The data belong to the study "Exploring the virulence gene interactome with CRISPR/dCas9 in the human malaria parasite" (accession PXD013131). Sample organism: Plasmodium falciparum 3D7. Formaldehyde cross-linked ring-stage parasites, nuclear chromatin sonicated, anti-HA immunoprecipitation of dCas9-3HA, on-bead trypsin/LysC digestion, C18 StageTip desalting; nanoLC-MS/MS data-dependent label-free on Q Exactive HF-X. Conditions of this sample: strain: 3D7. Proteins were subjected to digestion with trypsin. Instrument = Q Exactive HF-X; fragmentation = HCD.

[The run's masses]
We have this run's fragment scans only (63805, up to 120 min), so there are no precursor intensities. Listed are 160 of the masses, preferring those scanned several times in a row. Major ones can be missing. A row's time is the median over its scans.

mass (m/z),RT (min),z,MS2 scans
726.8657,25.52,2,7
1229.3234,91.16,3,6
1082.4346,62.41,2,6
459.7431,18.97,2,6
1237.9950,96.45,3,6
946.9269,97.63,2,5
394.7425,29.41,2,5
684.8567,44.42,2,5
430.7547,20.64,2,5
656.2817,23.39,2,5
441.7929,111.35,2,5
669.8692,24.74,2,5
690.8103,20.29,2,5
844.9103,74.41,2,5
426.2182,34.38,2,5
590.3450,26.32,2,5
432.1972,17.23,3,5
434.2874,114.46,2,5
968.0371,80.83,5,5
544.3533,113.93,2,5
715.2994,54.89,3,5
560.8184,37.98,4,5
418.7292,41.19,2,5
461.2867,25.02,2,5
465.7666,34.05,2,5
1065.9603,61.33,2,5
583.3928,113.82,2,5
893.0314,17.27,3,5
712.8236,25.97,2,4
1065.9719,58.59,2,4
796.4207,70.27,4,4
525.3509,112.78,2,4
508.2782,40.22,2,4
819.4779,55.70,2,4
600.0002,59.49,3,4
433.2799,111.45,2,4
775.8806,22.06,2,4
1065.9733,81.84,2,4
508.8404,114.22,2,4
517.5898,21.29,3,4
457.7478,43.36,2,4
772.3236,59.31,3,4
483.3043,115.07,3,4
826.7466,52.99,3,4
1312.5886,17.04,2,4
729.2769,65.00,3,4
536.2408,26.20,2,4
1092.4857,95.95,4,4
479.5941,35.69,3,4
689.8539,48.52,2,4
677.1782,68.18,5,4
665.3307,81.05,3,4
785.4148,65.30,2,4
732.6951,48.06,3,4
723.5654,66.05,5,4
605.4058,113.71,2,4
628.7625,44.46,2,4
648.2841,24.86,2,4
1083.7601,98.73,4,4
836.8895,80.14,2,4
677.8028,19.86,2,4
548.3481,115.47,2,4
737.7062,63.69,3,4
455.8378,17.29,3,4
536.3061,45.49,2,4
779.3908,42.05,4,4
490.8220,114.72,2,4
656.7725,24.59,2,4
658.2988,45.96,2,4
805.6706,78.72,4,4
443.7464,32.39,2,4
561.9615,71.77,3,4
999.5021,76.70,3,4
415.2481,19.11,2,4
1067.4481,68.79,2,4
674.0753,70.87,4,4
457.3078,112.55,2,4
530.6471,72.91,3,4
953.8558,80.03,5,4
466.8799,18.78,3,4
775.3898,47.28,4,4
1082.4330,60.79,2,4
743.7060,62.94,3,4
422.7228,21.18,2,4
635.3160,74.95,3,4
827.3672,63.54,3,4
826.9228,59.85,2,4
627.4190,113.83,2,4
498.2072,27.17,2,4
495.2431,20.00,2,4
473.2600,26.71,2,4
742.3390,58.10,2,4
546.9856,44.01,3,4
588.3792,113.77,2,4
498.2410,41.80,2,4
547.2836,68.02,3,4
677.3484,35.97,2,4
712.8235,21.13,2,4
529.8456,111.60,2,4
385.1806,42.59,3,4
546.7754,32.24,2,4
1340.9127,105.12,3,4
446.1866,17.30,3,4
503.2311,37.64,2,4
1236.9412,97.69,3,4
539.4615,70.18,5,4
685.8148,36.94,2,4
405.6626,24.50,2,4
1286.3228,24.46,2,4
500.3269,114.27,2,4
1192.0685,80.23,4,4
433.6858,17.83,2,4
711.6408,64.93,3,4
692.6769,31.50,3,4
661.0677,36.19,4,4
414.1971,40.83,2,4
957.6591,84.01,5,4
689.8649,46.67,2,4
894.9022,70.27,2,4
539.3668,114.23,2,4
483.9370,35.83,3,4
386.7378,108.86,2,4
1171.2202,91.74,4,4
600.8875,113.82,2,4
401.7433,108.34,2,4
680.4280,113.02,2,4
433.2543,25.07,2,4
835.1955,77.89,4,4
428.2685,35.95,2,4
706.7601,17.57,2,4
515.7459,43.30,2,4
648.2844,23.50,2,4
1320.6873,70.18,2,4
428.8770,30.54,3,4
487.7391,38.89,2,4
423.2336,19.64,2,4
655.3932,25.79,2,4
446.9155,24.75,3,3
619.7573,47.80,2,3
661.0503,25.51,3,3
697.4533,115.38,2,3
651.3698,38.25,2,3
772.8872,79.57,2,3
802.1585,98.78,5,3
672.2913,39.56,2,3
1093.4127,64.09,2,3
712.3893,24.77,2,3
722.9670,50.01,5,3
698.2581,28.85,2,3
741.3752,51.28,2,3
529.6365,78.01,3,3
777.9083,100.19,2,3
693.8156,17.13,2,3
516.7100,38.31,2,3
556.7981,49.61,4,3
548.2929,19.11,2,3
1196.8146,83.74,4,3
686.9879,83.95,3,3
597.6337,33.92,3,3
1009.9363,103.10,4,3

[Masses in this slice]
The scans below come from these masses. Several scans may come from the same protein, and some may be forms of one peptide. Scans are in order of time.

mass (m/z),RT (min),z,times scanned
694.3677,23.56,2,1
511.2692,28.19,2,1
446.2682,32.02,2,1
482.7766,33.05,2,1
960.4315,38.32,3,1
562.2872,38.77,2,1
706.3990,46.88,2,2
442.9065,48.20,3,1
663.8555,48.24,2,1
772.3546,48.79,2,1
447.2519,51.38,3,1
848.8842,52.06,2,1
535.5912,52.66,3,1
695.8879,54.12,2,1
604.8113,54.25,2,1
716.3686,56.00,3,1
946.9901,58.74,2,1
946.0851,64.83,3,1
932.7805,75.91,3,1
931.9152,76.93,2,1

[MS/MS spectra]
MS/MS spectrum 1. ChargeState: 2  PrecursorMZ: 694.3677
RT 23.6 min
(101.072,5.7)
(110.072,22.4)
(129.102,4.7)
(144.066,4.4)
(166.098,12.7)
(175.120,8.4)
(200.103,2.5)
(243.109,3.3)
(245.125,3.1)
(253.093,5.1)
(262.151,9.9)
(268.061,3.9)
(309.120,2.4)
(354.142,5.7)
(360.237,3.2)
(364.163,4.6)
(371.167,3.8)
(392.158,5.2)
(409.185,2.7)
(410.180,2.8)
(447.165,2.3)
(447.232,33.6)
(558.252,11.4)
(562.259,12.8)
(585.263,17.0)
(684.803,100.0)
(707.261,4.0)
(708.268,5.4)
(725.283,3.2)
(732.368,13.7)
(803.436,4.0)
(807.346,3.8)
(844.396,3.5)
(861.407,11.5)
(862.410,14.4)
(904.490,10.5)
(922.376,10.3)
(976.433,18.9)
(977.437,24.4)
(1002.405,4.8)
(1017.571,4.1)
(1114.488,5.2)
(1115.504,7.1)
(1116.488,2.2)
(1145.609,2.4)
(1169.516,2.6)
Top candidate: QNQITITNDKGR
How sure: 90%
Lower-ranked matches: none
Protein: Heat shock 70 kDa protein (PF3D7_0831700, K7NTP5)
Assignments:
m/z 904.49: y8
m/z 175.12: y1
m/z 354.14: b3-NH3
m/z 101.07: a1
m/z 1017.57: y9
m/z 803.44: y7
m/z 371.17: b3
m/z 243.11: b2
m/z 360.24: y3
m/z 1145.61: y10

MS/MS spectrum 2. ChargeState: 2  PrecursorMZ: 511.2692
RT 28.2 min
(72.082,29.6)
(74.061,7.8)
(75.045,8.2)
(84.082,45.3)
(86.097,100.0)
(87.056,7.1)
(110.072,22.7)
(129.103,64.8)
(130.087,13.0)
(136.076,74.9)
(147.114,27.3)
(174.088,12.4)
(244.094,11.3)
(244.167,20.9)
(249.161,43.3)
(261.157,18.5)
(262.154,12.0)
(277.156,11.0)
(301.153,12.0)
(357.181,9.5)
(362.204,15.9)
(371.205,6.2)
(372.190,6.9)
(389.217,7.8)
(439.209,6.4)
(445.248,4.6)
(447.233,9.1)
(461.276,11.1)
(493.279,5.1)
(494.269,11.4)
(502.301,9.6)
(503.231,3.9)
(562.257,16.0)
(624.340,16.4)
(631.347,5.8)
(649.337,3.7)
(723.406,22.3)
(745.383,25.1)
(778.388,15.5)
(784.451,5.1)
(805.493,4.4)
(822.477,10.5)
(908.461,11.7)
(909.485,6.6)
Top candidate: IYNELQNK
How sure: 99%
Lower-ranked matches: none
Protein: Reticulocyte binding protein homologue 4 (PF3D7_0424200, C0H496)
Assignments:
m/z 86.10: imm. L/I
m/z 136.08: imm. Y
m/z 129.10: y1-H2O
m/z 84.08: imm. K-NH3
m/z 249.16: a2
m/z 147.11: y1
m/z 745.38: y6
m/z 261.16: y2
m/z 130.09: y1-NH3
m/z 908.46: y7
m/z 244.09: internal NE
m/z 277.16: b2
m/z 502.30: y4
m/z 357.18: internal NEL
m/z 389.22: y3
m/z 87.06: imm. N
m/z 372.19: y3-NH3
m/z 371.21: y3-H2O
m/z 631.35: y5

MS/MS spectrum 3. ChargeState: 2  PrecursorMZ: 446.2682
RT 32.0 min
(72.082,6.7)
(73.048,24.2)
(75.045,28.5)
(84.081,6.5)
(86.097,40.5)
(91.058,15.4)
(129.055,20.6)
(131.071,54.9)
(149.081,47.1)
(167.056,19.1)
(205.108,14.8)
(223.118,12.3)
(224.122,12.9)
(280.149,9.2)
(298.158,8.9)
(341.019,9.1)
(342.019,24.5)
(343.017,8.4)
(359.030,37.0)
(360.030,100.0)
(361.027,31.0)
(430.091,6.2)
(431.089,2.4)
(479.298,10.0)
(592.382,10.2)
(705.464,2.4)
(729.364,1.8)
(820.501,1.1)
Top candidate: ADIIGFKK
How sure: 90%
Lower-ranked matches: none
Protein: 40S ribosomal protein S29, putative (PF3D7_0705700, C0H4K8)
Assignments:
m/z 86.10: imm. L/I
m/z 592.38: y5
m/z 479.30: y4
m/z 84.08: imm. K-NH3
m/z 705.46: y6
m/z 820.50: y7

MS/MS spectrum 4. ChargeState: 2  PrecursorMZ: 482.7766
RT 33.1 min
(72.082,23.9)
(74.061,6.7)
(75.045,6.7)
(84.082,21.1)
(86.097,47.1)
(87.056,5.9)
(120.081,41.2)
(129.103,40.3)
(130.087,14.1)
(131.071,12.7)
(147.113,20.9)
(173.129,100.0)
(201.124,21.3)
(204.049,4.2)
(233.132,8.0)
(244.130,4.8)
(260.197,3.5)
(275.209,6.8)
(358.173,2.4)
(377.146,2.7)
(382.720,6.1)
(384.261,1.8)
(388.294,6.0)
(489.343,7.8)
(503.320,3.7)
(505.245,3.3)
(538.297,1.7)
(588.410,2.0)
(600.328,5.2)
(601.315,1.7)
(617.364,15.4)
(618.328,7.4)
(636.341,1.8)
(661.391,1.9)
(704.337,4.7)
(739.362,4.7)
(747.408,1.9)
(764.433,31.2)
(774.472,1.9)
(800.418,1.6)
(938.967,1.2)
Top candidate: SLFNDKLK
How sure: 95%
Lower-ranked matches: none
Protein: Eukaryotic translation initiation factor 3 subunit B (PF3D7_0517700, Q8I3T1)
Assignments:
m/z 173.13: a2
m/z 86.10: imm. L/I
m/z 120.08: imm. F
m/z 129.10: y1-H2O
m/z 764.43: y6
m/z 201.12: b2
m/z 84.08: imm. K-NH3
m/z 147.11: y1
m/z 617.36: y5
m/z 130.09: y1-NH3
m/z 382.72: y6++
m/z 388.29: y3
m/z 87.06: imm. N
m/z 244.13: internal DK
m/z 503.32: y4
m/z 260.20: y2
m/z 505.25: internal FNDK
m/z 377.15: internal FND
m/z 358.17: internal NDK
m/z 747.41: y6-NH3

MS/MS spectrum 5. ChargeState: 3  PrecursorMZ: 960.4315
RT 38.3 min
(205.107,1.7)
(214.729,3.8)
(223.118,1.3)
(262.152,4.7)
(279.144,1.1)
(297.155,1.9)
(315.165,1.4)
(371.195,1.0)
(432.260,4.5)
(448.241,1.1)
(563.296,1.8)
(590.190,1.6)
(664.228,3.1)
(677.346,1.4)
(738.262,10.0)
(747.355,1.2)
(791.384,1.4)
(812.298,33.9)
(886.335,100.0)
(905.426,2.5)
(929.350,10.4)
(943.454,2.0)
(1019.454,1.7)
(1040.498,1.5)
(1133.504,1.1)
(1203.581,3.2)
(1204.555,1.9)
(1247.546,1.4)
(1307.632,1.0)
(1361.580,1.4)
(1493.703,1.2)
Top candidate: SSINKGDITMNNNENNNNNNNMGISR
How sure: 90%
Lower-ranked matches: none
Protein: Erythrocyte membrane-associated antigen (PF3D7_0703500, Q8IC35)
Assignments:
m/z 262.15: y2
m/z 432.26: y4
m/z 905.43: y8
m/z 563.30: y5
m/z 1019.45: y9
m/z 1247.55: y11
m/z 1361.58: y12
m/z 791.38: y7
m/z 677.35: y6
m/z 1133.50: y10

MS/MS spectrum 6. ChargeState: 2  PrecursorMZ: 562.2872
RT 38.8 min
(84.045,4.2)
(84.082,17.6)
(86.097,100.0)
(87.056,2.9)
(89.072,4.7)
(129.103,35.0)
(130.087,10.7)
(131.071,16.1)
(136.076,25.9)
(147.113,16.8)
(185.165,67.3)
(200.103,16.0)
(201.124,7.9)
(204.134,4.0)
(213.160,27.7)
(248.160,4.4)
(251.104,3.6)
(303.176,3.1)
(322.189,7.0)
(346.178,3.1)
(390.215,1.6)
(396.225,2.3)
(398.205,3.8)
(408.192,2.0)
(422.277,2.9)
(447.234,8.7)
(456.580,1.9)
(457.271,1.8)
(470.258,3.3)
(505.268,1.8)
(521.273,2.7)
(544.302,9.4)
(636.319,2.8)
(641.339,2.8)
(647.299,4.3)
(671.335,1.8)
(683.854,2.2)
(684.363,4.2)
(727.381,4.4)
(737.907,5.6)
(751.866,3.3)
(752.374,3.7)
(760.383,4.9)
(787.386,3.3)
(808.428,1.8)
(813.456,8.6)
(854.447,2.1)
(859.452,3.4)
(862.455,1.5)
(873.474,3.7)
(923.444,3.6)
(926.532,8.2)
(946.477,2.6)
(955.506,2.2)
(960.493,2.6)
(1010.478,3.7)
Top candidate: ISDSSLLNM(+15.99)K
How sure: 90%
Lower-ranked matches: YSLLNEEQK - 10%
More than one sequence is compatible with the scan.
Protein: Eukaryotic translation initiation factor 3 subunit B (PF3D7_0517700, Q8I3T1)
Assignments for the leading candidate:
m/z 86.10: imm. L/I
m/z 129.10: y1-H2O
m/z 84.08: imm. K-NH3
m/z 147.11: y1
m/z 130.09: y1-NH3
m/z 201.12: b2
m/z 1010.48: y9
m/z 923.44: y8
m/z 859.45: y8-CH4SO
m/z 87.06: imm. N
m/z 521.27: y4
m/z 408.19: y3
m/z 808.43: y7

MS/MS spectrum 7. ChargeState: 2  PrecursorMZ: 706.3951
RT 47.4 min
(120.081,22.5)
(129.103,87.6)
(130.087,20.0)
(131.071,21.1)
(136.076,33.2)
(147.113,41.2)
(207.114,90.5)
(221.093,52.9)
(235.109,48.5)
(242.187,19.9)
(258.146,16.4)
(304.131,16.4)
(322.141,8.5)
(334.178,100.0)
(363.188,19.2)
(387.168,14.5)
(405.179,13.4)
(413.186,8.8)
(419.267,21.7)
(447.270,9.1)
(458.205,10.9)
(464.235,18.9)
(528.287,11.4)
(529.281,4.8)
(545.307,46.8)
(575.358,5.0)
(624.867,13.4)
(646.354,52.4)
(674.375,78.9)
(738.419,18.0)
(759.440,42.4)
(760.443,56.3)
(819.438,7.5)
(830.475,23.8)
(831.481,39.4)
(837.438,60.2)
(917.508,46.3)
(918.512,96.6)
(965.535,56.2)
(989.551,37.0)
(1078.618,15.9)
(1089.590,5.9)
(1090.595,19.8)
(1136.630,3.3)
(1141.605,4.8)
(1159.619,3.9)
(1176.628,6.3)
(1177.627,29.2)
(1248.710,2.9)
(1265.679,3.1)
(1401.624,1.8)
Top candidate: YGLIKYPLTSEK
How sure: 99%
Lower-ranked matches: none
Protein: 60S ribosomal protein L23 (PF3D7_1323400, Q8IE82)
Assignments:
m/z 334.18: b3
m/z 129.10: y1-H2O
m/z 674.38: y6
m/z 837.44: y7
m/z 965.54: y8
m/z 221.09: b2
m/z 147.11: y1
m/z 136.08: imm. Y
m/z 130.09: y1-NH3
m/z 363.19: y3
m/z 464.24: y4
m/z 738.42: b6
m/z 258.15: y2-H2O
m/z 1078.62: y9
m/z 624.87: y11++
m/z 575.36: b5
m/z 1136.63: b10
m/z 1265.68: b11

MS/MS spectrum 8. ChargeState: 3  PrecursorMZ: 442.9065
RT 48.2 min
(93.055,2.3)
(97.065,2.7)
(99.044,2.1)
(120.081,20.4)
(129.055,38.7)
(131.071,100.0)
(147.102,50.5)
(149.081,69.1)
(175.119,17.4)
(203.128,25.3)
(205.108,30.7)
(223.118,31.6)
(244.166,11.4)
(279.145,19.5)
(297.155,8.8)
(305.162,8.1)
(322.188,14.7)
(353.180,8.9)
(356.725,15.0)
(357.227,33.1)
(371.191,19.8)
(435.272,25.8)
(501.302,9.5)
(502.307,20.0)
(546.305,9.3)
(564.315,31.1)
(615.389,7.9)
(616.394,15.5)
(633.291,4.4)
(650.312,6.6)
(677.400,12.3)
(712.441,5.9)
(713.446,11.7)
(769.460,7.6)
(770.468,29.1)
Top candidate: KEYTQLEIFR
How sure: 99%
Lower-ranked matches: none
Protein: Eukaryotic translation initiation factor 3 subunit B (PF3D7_0517700, Q8I3T1)
Assignments:
m/z 564.32: y4
m/z 435.27: y3
m/z 120.08: imm. F
m/z 371.19: internal QLE
m/z 175.12: y1
m/z 322.19: y2
m/z 677.40: y5
m/z 546.31: y4-H2O
m/z 353.18: internal QLE-H2O
m/z 305.16: y2-NH3
m/z 650.31: b5
m/z 633.29: b5-NH3

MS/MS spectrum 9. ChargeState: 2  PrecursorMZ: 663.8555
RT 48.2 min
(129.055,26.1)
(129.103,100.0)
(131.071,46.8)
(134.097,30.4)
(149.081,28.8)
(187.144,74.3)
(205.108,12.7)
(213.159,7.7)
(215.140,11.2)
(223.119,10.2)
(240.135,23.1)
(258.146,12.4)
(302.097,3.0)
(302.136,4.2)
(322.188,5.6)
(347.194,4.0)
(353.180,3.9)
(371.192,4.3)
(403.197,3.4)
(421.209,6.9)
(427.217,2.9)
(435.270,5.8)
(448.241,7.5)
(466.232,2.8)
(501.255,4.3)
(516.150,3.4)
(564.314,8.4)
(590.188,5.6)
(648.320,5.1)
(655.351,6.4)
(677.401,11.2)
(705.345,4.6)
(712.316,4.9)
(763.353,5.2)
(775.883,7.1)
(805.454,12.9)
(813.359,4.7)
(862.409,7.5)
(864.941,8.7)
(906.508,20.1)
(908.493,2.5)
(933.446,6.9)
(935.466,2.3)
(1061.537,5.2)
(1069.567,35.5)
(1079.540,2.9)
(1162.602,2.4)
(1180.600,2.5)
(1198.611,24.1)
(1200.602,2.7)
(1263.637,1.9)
The same neutral mass as scan 8, at another charge and at about the same time. Shared peaks include scan 8's y2, y3, y4 and y5.
Top candidate: KEYTQLEIFR
How sure: 99%
Lower-ranked matches: none
Protein: Eukaryotic translation initiation factor 3 subunit B (PF3D7_0517700, Q8I3T1)
Assignments:
m/z 1069.57: y8
m/z 1198.61: y9
m/z 240.14: b2-H2O
m/z 906.51: y7
m/z 805.45: y6
m/z 258.15: b2
m/z 677.40: y5
m/z 564.31: y4
m/z 421.21: b3
m/z 655.35: prec-NH3++
m/z 435.27: y3
m/z 322.19: y2
m/z 371.19: internal QLE
m/z 353.18: internal QLE-H2O
m/z 403.20: b3-H2O
m/z 1180.60: y9-H2O

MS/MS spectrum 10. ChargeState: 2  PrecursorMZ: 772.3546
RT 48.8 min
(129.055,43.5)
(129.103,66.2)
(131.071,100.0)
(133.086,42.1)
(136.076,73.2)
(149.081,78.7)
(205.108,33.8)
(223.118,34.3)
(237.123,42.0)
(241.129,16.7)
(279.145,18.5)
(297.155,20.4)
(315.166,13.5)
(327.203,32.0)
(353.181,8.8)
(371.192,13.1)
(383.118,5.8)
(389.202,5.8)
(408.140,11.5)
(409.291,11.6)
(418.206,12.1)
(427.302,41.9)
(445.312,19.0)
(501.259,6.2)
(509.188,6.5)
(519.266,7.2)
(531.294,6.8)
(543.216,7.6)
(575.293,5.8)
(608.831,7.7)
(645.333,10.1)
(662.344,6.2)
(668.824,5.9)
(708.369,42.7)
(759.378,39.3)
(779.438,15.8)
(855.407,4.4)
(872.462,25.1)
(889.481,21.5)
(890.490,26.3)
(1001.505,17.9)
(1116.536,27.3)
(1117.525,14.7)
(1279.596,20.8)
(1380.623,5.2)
Top candidate: YTYDEINNIQDR
How sure: 99%
Lower-ranked matches: none
Protein: Uncharacterized protein (PF3D7_1369500, A0A5K1K8X7)
Assignments:
m/z 136.08: imm. Y
m/z 237.12: a2
m/z 759.38: y6
m/z 1116.54: y9
m/z 872.46: y7
m/z 1279.60: y10
m/z 1001.51: y8
m/z 418.21: y3
m/z 408.14: internal YDE
m/z 645.33: y5
m/z 543.22: b4
m/z 531.29: y4
m/z 509.19: internal TYDE
m/z 501.26: y8++

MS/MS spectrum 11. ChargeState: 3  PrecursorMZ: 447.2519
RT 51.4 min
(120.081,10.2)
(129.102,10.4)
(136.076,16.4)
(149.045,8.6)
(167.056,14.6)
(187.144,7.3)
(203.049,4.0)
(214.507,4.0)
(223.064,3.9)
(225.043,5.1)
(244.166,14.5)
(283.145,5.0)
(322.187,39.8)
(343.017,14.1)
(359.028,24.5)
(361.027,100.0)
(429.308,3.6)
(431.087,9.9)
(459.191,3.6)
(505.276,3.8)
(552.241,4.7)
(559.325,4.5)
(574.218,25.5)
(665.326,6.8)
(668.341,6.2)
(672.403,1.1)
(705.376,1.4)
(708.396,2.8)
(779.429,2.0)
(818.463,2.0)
Top candidate: YKVPAIYFNPK
How sure: 90%
Lower-ranked matches: none
Protein: Actin-like protein, putative (PF3D7_0505200, Q8I450)
Assignments:
m/z 136.08: imm. Y
m/z 244.17: y2
m/z 129.10: y1-H2O
m/z 120.08: imm. F
m/z 668.34: y5
m/z 559.33: b5
m/z 505.28: y4
m/z 672.40: b6

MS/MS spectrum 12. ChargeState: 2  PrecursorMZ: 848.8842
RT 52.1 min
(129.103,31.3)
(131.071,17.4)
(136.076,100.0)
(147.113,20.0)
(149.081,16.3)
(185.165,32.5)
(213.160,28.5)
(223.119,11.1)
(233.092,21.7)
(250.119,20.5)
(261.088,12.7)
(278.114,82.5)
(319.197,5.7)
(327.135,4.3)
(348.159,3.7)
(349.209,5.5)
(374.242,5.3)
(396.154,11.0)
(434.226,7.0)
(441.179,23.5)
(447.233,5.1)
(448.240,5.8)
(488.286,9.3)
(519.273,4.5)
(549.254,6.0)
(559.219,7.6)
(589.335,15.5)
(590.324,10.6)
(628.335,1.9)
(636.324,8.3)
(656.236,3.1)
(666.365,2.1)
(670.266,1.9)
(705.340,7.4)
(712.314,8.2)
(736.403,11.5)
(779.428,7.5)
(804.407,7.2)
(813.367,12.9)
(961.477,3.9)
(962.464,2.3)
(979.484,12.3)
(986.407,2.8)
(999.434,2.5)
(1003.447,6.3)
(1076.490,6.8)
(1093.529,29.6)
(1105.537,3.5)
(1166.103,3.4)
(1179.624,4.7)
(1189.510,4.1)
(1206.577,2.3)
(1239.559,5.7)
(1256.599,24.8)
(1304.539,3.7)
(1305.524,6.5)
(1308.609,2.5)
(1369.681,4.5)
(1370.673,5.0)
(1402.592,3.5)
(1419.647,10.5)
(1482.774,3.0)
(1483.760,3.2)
Top candidate: YNYYNENFTNNIK
How sure: 99%
Lower-ranked matches: none
Protein: Erythrocyte membrane-associated antigen (PF3D7_0703500, Q8IC35)
Assignments:
m/z 136.08: imm. Y
m/z 278.11: b2
m/z 129.10: y1-H2O
m/z 1093.53: y9
m/z 1256.60: y10
m/z 441.18: b3
m/z 250.12: a2
m/z 147.11: y1
m/z 589.34: y5
m/z 261.09: b2-NH3
m/z 979.48: y8
m/z 736.40: y6
m/z 1419.65: y11
m/z 488.29: y4
m/z 1305.52: b10-H2O
m/z 1239.56: y10-NH3
m/z 374.24: y3
m/z 327.14: internal YY
m/z 961.48: y8-H2O
m/z 962.46: y8-NH3

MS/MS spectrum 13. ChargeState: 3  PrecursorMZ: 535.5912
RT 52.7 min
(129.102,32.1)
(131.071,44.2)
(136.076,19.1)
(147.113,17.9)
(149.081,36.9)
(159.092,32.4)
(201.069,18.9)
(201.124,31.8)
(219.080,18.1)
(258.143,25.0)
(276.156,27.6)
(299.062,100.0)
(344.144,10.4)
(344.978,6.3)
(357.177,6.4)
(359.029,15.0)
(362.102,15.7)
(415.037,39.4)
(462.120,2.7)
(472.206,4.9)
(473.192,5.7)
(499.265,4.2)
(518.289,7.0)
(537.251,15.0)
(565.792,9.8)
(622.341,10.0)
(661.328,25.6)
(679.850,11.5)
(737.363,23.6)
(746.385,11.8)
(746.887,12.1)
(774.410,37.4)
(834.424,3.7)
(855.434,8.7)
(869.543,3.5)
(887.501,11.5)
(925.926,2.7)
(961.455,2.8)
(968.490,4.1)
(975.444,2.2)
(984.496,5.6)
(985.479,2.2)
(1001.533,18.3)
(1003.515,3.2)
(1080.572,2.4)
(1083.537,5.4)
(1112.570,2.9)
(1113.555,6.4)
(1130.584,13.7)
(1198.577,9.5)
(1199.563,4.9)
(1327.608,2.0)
Top candidate: MDDIENIINRDEK
How sure: 99%
Lower-ranked matches: none
Protein: Eukaryotic translation initiation factor 3 subunit B (PF3D7_0517700, Q8I3T1)
Assignments:
m/z 774.41: y6
m/z 129.10: y1-H2O
m/z 276.16: y2
m/z 661.33: y5
m/z 258.14: y2-H2O
m/z 737.36: y12++
m/z 1001.53: y8
m/z 219.08: a2
m/z 147.11: y1
m/z 362.10: b3
m/z 1130.58: y9
m/z 887.50: y7
m/z 679.85: y11++
m/z 344.14: internal DDI
m/z 622.34: y10++
m/z 565.79: y9++
m/z 1113.56: y9-NH3
m/z 357.18: internal IEN
m/z 473.19: internal DDIE
m/z 472.21: internal DIEN
m/z 499.27: internal INRD
m/z 1112.57: y9-H2O

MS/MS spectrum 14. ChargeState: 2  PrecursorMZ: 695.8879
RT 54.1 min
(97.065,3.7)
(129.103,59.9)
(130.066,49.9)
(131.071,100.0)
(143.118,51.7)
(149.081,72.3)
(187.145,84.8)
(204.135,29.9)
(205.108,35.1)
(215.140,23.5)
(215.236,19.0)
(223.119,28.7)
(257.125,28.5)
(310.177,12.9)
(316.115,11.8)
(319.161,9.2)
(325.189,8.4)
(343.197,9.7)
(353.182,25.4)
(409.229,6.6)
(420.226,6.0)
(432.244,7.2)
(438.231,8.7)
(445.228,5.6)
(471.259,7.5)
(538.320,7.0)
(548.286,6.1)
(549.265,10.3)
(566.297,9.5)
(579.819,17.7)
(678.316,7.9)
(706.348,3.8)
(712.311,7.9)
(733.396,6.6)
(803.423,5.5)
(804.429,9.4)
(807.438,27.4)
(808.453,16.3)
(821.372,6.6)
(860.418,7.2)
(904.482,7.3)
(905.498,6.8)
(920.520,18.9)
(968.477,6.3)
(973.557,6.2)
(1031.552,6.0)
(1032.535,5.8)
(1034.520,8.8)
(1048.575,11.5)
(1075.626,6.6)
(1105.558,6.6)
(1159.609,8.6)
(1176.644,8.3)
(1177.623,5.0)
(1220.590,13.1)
Top candidate: TIQQILQQQYK
How sure: 99%
Lower-ranked matches: none
Protein: Reticulocyte binding protein homologue 4 (PF3D7_0424200, C0H496)
Assignments:
m/z 187.15: a2
m/z 129.10: y1-H2O
m/z 807.44: y6
m/z 215.14: b2
m/z 920.52: y7
m/z 808.45: b7-NH3
m/z 310.18: y2
m/z 1048.58: y8
m/z 549.27: y4-NH3
m/z 343.20: b3
m/z 566.30: y4
m/z 438.23: y3
m/z 1159.61: y9-NH3
m/z 325.19: b3-H2O
m/z 1176.64: y9
m/z 471.26: b4
m/z 548.29: y4-H2O
m/z 1031.55: y8-NH3
m/z 420.23: y3-H2O

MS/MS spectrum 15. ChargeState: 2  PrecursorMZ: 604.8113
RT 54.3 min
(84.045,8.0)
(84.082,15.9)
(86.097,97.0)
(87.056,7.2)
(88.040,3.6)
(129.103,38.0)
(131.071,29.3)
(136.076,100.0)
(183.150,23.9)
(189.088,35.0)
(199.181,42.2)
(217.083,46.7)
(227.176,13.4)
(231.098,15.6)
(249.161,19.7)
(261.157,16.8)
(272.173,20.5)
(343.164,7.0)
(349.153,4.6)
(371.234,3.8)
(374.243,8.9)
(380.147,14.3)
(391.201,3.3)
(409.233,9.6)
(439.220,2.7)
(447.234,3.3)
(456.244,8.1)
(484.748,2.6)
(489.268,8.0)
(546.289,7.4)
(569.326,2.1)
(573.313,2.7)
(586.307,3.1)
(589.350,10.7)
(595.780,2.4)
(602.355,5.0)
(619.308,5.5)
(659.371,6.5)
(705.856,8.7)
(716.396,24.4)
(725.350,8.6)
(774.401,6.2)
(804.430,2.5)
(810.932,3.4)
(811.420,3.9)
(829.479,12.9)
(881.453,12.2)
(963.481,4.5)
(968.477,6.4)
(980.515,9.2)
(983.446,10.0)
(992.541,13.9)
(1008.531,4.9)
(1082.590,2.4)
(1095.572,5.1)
Top candidate: SEYINLDINK
How sure: 99%
Lower-ranked matches: none
Protein: Eukaryotic translation initiation factor 5B (PF3D7_0607000, C6KSR8)
Assignments:
m/z 136.08: imm. Y
m/z 86.10: imm. L/I
m/z 217.08: b2
m/z 129.10: y1-H2O
m/z 189.09: a2
m/z 716.40: y6
m/z 261.16: y2
m/z 84.08: imm. K-NH3
m/z 380.15: b3
m/z 992.54: y8
m/z 829.48: y7
m/z 374.24: y3
m/z 456.24: internal INLD
m/z 84.05: imm. E-H2O
m/z 489.27: y4
m/z 87.06: imm. N
m/z 343.16: internal NLD
m/z 602.36: y5
m/z 88.04: imm. D
m/z 391.20: internal YIN

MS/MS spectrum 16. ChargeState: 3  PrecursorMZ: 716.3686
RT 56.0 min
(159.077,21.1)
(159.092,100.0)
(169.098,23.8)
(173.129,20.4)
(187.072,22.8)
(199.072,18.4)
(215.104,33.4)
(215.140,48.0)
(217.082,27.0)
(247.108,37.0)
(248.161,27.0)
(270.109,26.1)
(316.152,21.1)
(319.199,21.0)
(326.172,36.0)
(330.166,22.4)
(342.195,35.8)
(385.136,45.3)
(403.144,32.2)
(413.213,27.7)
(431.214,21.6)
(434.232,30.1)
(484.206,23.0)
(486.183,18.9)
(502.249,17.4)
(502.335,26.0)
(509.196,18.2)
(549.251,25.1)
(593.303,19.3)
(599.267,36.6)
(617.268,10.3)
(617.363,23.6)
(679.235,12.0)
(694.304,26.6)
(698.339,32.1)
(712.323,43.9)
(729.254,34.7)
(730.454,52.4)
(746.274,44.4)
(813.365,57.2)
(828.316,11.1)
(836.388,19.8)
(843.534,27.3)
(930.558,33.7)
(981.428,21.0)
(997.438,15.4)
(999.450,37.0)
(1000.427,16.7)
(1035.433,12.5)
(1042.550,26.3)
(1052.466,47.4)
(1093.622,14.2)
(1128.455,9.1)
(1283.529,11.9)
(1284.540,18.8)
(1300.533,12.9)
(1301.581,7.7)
Top candidate: LNDHLENTDYSLLDKLNK via the M+2 peak
How sure: 90%
Lower-ranked matches: none
Protein: Erythrocyte membrane-associated antigen (PF3D7_0703500, Q8IC35)
Assignments:
m/z 813.37: b14-H2O++
m/z 730.45: y6
m/z 1052.47: b9
m/z 599.27: b10-H2O++
m/z 930.56: y8
m/z 843.53: y7
m/z 502.34: y4
m/z 617.36: y5
m/z 836.39: b7
m/z 593.30: b5
m/z 1284.54: b11-H2O
m/z 1093.62: y9
m/z 1035.43: b9-NH3

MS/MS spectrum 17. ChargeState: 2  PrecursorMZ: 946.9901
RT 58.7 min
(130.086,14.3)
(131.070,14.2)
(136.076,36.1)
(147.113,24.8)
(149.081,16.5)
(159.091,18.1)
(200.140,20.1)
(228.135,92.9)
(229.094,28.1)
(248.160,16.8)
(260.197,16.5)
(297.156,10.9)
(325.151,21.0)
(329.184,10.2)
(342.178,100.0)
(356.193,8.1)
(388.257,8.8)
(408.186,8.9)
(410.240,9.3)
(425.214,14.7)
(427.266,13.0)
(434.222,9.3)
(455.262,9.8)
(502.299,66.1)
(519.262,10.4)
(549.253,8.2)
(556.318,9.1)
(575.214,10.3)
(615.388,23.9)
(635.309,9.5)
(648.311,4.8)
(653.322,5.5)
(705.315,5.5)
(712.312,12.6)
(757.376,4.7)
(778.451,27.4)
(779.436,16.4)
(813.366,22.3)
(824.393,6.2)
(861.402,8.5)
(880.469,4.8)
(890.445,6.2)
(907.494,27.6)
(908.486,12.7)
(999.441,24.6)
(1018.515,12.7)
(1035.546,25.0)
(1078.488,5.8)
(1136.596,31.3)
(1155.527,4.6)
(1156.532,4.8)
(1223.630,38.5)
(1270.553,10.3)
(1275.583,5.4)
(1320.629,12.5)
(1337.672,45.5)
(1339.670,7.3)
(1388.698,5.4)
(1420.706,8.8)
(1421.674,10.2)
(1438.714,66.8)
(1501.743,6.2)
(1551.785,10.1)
Top candidate: INNLTNSTQEYINQIK
How sure: 99%
Lower-ranked matches: none
Protein: Reticulocyte binding protein homologue 4 (PF3D7_0424200, C0H496)
Assignments:
m/z 342.18: b3
m/z 228.14: b2
m/z 1438.71: y12
m/z 502.30: y4
m/z 1337.67: y11
m/z 1223.63: y10
m/z 136.08: imm. Y
m/z 1136.60: y9
m/z 229.09: internal NN
m/z 907.49: y7
m/z 778.45: y6
m/z 1035.55: y8
m/z 147.11: y1
m/z 615.39: y5
m/z 325.15: b3-NH3
m/z 200.14: a2
m/z 260.20: y2
m/z 130.09: y1-NH3
m/z 427.27: a4
m/z 1018.52: y8-NH3
m/z 1320.63: y11-NH3
m/z 329.18: internal NLT
m/z 1421.67: y12-NH3
m/z 1551.79: y13
m/z 455.26: b4
m/z 556.32: b5
m/z 1420.71: y12-H2O
m/z 388.26: y3
m/z 356.19: internal INQ
m/z 890.45: y15++
m/z 653.32: b6-NH3
m/z 757.38: b7

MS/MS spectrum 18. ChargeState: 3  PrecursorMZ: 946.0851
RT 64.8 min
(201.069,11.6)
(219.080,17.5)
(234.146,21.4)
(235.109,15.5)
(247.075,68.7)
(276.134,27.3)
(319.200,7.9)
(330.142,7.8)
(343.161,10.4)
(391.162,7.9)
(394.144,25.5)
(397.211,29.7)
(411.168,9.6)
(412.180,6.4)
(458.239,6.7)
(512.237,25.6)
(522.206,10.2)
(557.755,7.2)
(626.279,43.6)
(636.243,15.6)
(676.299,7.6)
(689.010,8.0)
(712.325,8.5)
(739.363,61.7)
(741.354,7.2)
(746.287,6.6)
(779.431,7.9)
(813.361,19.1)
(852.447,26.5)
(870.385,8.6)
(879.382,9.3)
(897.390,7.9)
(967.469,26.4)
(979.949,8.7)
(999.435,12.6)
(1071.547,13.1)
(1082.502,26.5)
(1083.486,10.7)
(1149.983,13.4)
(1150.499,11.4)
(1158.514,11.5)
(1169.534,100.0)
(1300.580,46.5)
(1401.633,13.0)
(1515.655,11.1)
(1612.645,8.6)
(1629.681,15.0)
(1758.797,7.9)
Top candidate: MDFQNNESLKNNTMSDDILNDYSK
How sure: 99%
Lower-ranked matches: none
Protein: Erythrocyte membrane-associated antigen (PF3D7_0703500, Q8IC35)
Assignments:
m/z 1169.53: y10
m/z 247.08: b2
m/z 739.36: y6
m/z 1300.58: y11
m/z 626.28: y5
m/z 397.21: y3
m/z 276.13: internal FQ
m/z 852.45: y7
m/z 1082.50: y9
m/z 967.47: y8
m/z 512.24: y4
m/z 394.14: b3
m/z 234.15: y2
m/z 219.08: a2
m/z 636.24: b5
m/z 1401.63: y12
m/z 1515.66: y13
m/z 343.16: internal LND
m/z 522.21: b4
m/z 391.16: internal DFQ
m/z 330.14: internal NNT
m/z 458.24: internal KNNT

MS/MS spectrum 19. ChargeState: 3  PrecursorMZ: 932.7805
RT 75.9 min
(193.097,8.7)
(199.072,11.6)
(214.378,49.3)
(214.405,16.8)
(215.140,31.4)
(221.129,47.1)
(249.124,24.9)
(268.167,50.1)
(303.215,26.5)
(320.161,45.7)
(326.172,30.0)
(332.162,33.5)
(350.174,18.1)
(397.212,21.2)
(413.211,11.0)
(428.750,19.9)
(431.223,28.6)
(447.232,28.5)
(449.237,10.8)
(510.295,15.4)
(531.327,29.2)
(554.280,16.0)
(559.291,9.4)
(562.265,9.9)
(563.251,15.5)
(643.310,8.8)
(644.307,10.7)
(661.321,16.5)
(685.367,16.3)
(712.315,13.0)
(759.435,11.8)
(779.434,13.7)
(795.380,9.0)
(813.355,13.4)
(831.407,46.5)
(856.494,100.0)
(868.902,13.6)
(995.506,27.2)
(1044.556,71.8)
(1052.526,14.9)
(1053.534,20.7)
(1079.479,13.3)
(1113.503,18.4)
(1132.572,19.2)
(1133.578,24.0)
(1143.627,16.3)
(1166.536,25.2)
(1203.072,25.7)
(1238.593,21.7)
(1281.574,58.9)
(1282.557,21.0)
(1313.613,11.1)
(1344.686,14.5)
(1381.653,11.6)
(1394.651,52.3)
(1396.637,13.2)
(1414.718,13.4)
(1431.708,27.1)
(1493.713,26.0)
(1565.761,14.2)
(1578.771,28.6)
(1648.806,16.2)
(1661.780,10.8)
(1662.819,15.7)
Top candidate: VGYAGDENPTNVFSSNVGMPLDLDRK via the M+1 peak
How sure: 99%
Lower-ranked matches: none
Protein: Actin-like protein, putative (PF3D7_0505200, Q8I450)
Assignments:
m/z 856.49: y7
m/z 1044.56: y9
m/z 320.16: b3
m/z 326.17: internal PLD
m/z 531.33: y4
m/z 1578.77: y14
m/z 995.51: y18++
m/z 1431.71: y13
m/z 303.22: y2
m/z 1203.07: y22++
m/z 1238.59: y23++
m/z 428.75: y7++
m/z 1143.63: y10
m/z 554.28: internal PLDLD
m/z 563.25: b6
m/z 1052.53: y19++
m/z 1344.69: y12
m/z 1414.72: y13-NH3
m/z 759.44: y6
m/z 559.29: internal PTNVF

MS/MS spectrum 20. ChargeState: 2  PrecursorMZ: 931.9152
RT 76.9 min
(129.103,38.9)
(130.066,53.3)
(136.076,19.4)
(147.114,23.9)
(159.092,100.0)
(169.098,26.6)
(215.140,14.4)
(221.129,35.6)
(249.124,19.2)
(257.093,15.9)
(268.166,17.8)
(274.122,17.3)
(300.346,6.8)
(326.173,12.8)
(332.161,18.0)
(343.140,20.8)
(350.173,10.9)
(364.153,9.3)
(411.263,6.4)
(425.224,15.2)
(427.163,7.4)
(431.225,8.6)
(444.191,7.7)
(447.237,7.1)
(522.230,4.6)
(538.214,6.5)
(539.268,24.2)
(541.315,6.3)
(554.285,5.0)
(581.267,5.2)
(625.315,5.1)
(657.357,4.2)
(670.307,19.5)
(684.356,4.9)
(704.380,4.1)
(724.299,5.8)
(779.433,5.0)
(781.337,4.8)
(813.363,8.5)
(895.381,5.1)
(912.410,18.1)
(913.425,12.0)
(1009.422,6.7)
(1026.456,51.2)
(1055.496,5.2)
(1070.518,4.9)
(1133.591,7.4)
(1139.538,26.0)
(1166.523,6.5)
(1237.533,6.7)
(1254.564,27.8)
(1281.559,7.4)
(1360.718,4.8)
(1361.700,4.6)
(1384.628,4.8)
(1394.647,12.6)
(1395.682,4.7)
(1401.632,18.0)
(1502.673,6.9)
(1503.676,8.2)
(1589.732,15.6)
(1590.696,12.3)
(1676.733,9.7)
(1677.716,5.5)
Top candidate: WSSTFDINNQMNFMK
How sure: 99%
Lower-ranked matches: none
Protein: Eukaryotic translation initiation factor 3 subunit B (PF3D7_0517700, Q8I3T1)
Assignments:
m/z 159.09: imm. W
m/z 1026.46: y8
m/z 129.10: y1-H2O
m/z 221.13: internal TF-CO
m/z 1254.56: y10
m/z 1139.54: y9
m/z 539.27: y4
m/z 147.11: y1
m/z 343.14: b3-H2O
m/z 670.31: y5
m/z 249.12: internal TF
m/z 912.41: y7
m/z 1401.63: y11
m/z 274.12: b2
m/z 1589.73: y13
m/z 425.22: y3
m/z 1676.73: y14
m/z 364.15: internal TFD
m/z 1503.68: y12 isotope
m/z 444.19: b4-H2O
m/z 1502.67: y12
m/z 1009.42: y8-NH3
m/z 1237.53: y10-NH3
m/z 724.30: b6
m/z 895.38: y7-NH3
m/z 781.34: y6-NH3

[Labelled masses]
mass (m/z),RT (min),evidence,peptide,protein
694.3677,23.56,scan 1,QNQITITNDKGR,Heat shock 70 kDa protein (K7NTP5)
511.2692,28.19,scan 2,IYNELQNK,Reticulocyte binding protein homologue 4 (C0H496)
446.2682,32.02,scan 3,ADIIGFKK,"40S ribosomal protein S29, putative (C0H4K8)"
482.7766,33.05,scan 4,SLFNDKLK,Eukaryotic translation initiation factor 3 subunit B (Q8I3T1)
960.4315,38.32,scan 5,SSINKGDITMNNNENNNNNNNMGISR,Erythrocyte membrane-associated antigen (Q8IC35)
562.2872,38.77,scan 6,ISDSSLLNM(+15.99)K,Eukaryotic translation initiation factor 3 subunit B (Q8I3T1)
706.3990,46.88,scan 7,YGLIKYPLTSEK,60S ribosomal protein L23 (Q8IE82)
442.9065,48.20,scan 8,KEYTQLEIFR,Eukaryotic translation initiation factor 3 subunit B (Q8I3T1)
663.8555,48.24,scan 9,KEYTQLEIFR,Eukaryotic translation initiation factor 3 subunit B (Q8I3T1)
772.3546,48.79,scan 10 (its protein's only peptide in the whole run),YTYDEINNIQDR,Uncharacterized protein (A0A5K1K8X7) (rests on one peptide)
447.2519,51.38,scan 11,YKVPAIYFNPK,"Actin-like protein, putative (Q8I450)"
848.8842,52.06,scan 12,YNYYNENFTNNIK,Erythrocyte membrane-associated antigen (Q8IC35)
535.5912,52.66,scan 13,MDDIENIINRDEK,Eukaryotic translation initiation factor 3 subunit B (Q8I3T1)
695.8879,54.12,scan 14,TIQQILQQQYK,Reticulocyte binding protein homologue 4 (C0H496)
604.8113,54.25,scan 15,SEYINLDINK,Eukaryotic translation initiation factor 5B (C6KSR8)
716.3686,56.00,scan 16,LNDHLENTDYSLLDKLNK via the M+2 peak,Erythrocyte membrane-associated antigen (Q8IC35)
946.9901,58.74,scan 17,INNLTNSTQEYINQIK,Reticulocyte binding protein homologue 4 (C0H496)
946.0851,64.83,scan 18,MDFQNNESLKNNTMSDDILNDYSK,Erythrocyte membrane-associated antigen (Q8IC35)
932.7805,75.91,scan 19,VGYAGDENPTNVFSSNVGMPLDLDRK via the M+1 peak,"Actin-like protein, putative (Q8I450)"
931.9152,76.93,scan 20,WSSTFDINNQMNFMK,Eukaryotic translation initiation factor 3 subunit B (Q8I3T1)

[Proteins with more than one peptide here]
- Scans 2, 14 and 17: 3 peptides of Reticulocyte binding protein homologue 4 (PF3D7_0424200, C0H496). These scans cover residues 667-677, 999-1014 and 1246-1253 of its 1716 residues.
- Scans 4, 6, 8, 9, 13 and 20: 5 peptides of Eukaryotic translation initiation factor 3 subunit B (PF3D7_0517700, Q8I3T1). These scans cover residues 83-92, 140-152, 427-436, 497-511 and 617-624 of its 716 residues.
- Scans 5, 12, 16 and 18: 4 peptides of Erythrocyte membrane-associated antigen (PF3D7_0703500, Q8IC35). These scans cover residues 380-392, 691-716, 1728-1751 and 2215-2232 of its 2299 residues.
- Scans 11 and 19: 2 peptides of Actin-like protein, putative (PF3D7_0505200, Q8I450). These scans cover residues 21-46 and 273-283 of its 565 residues.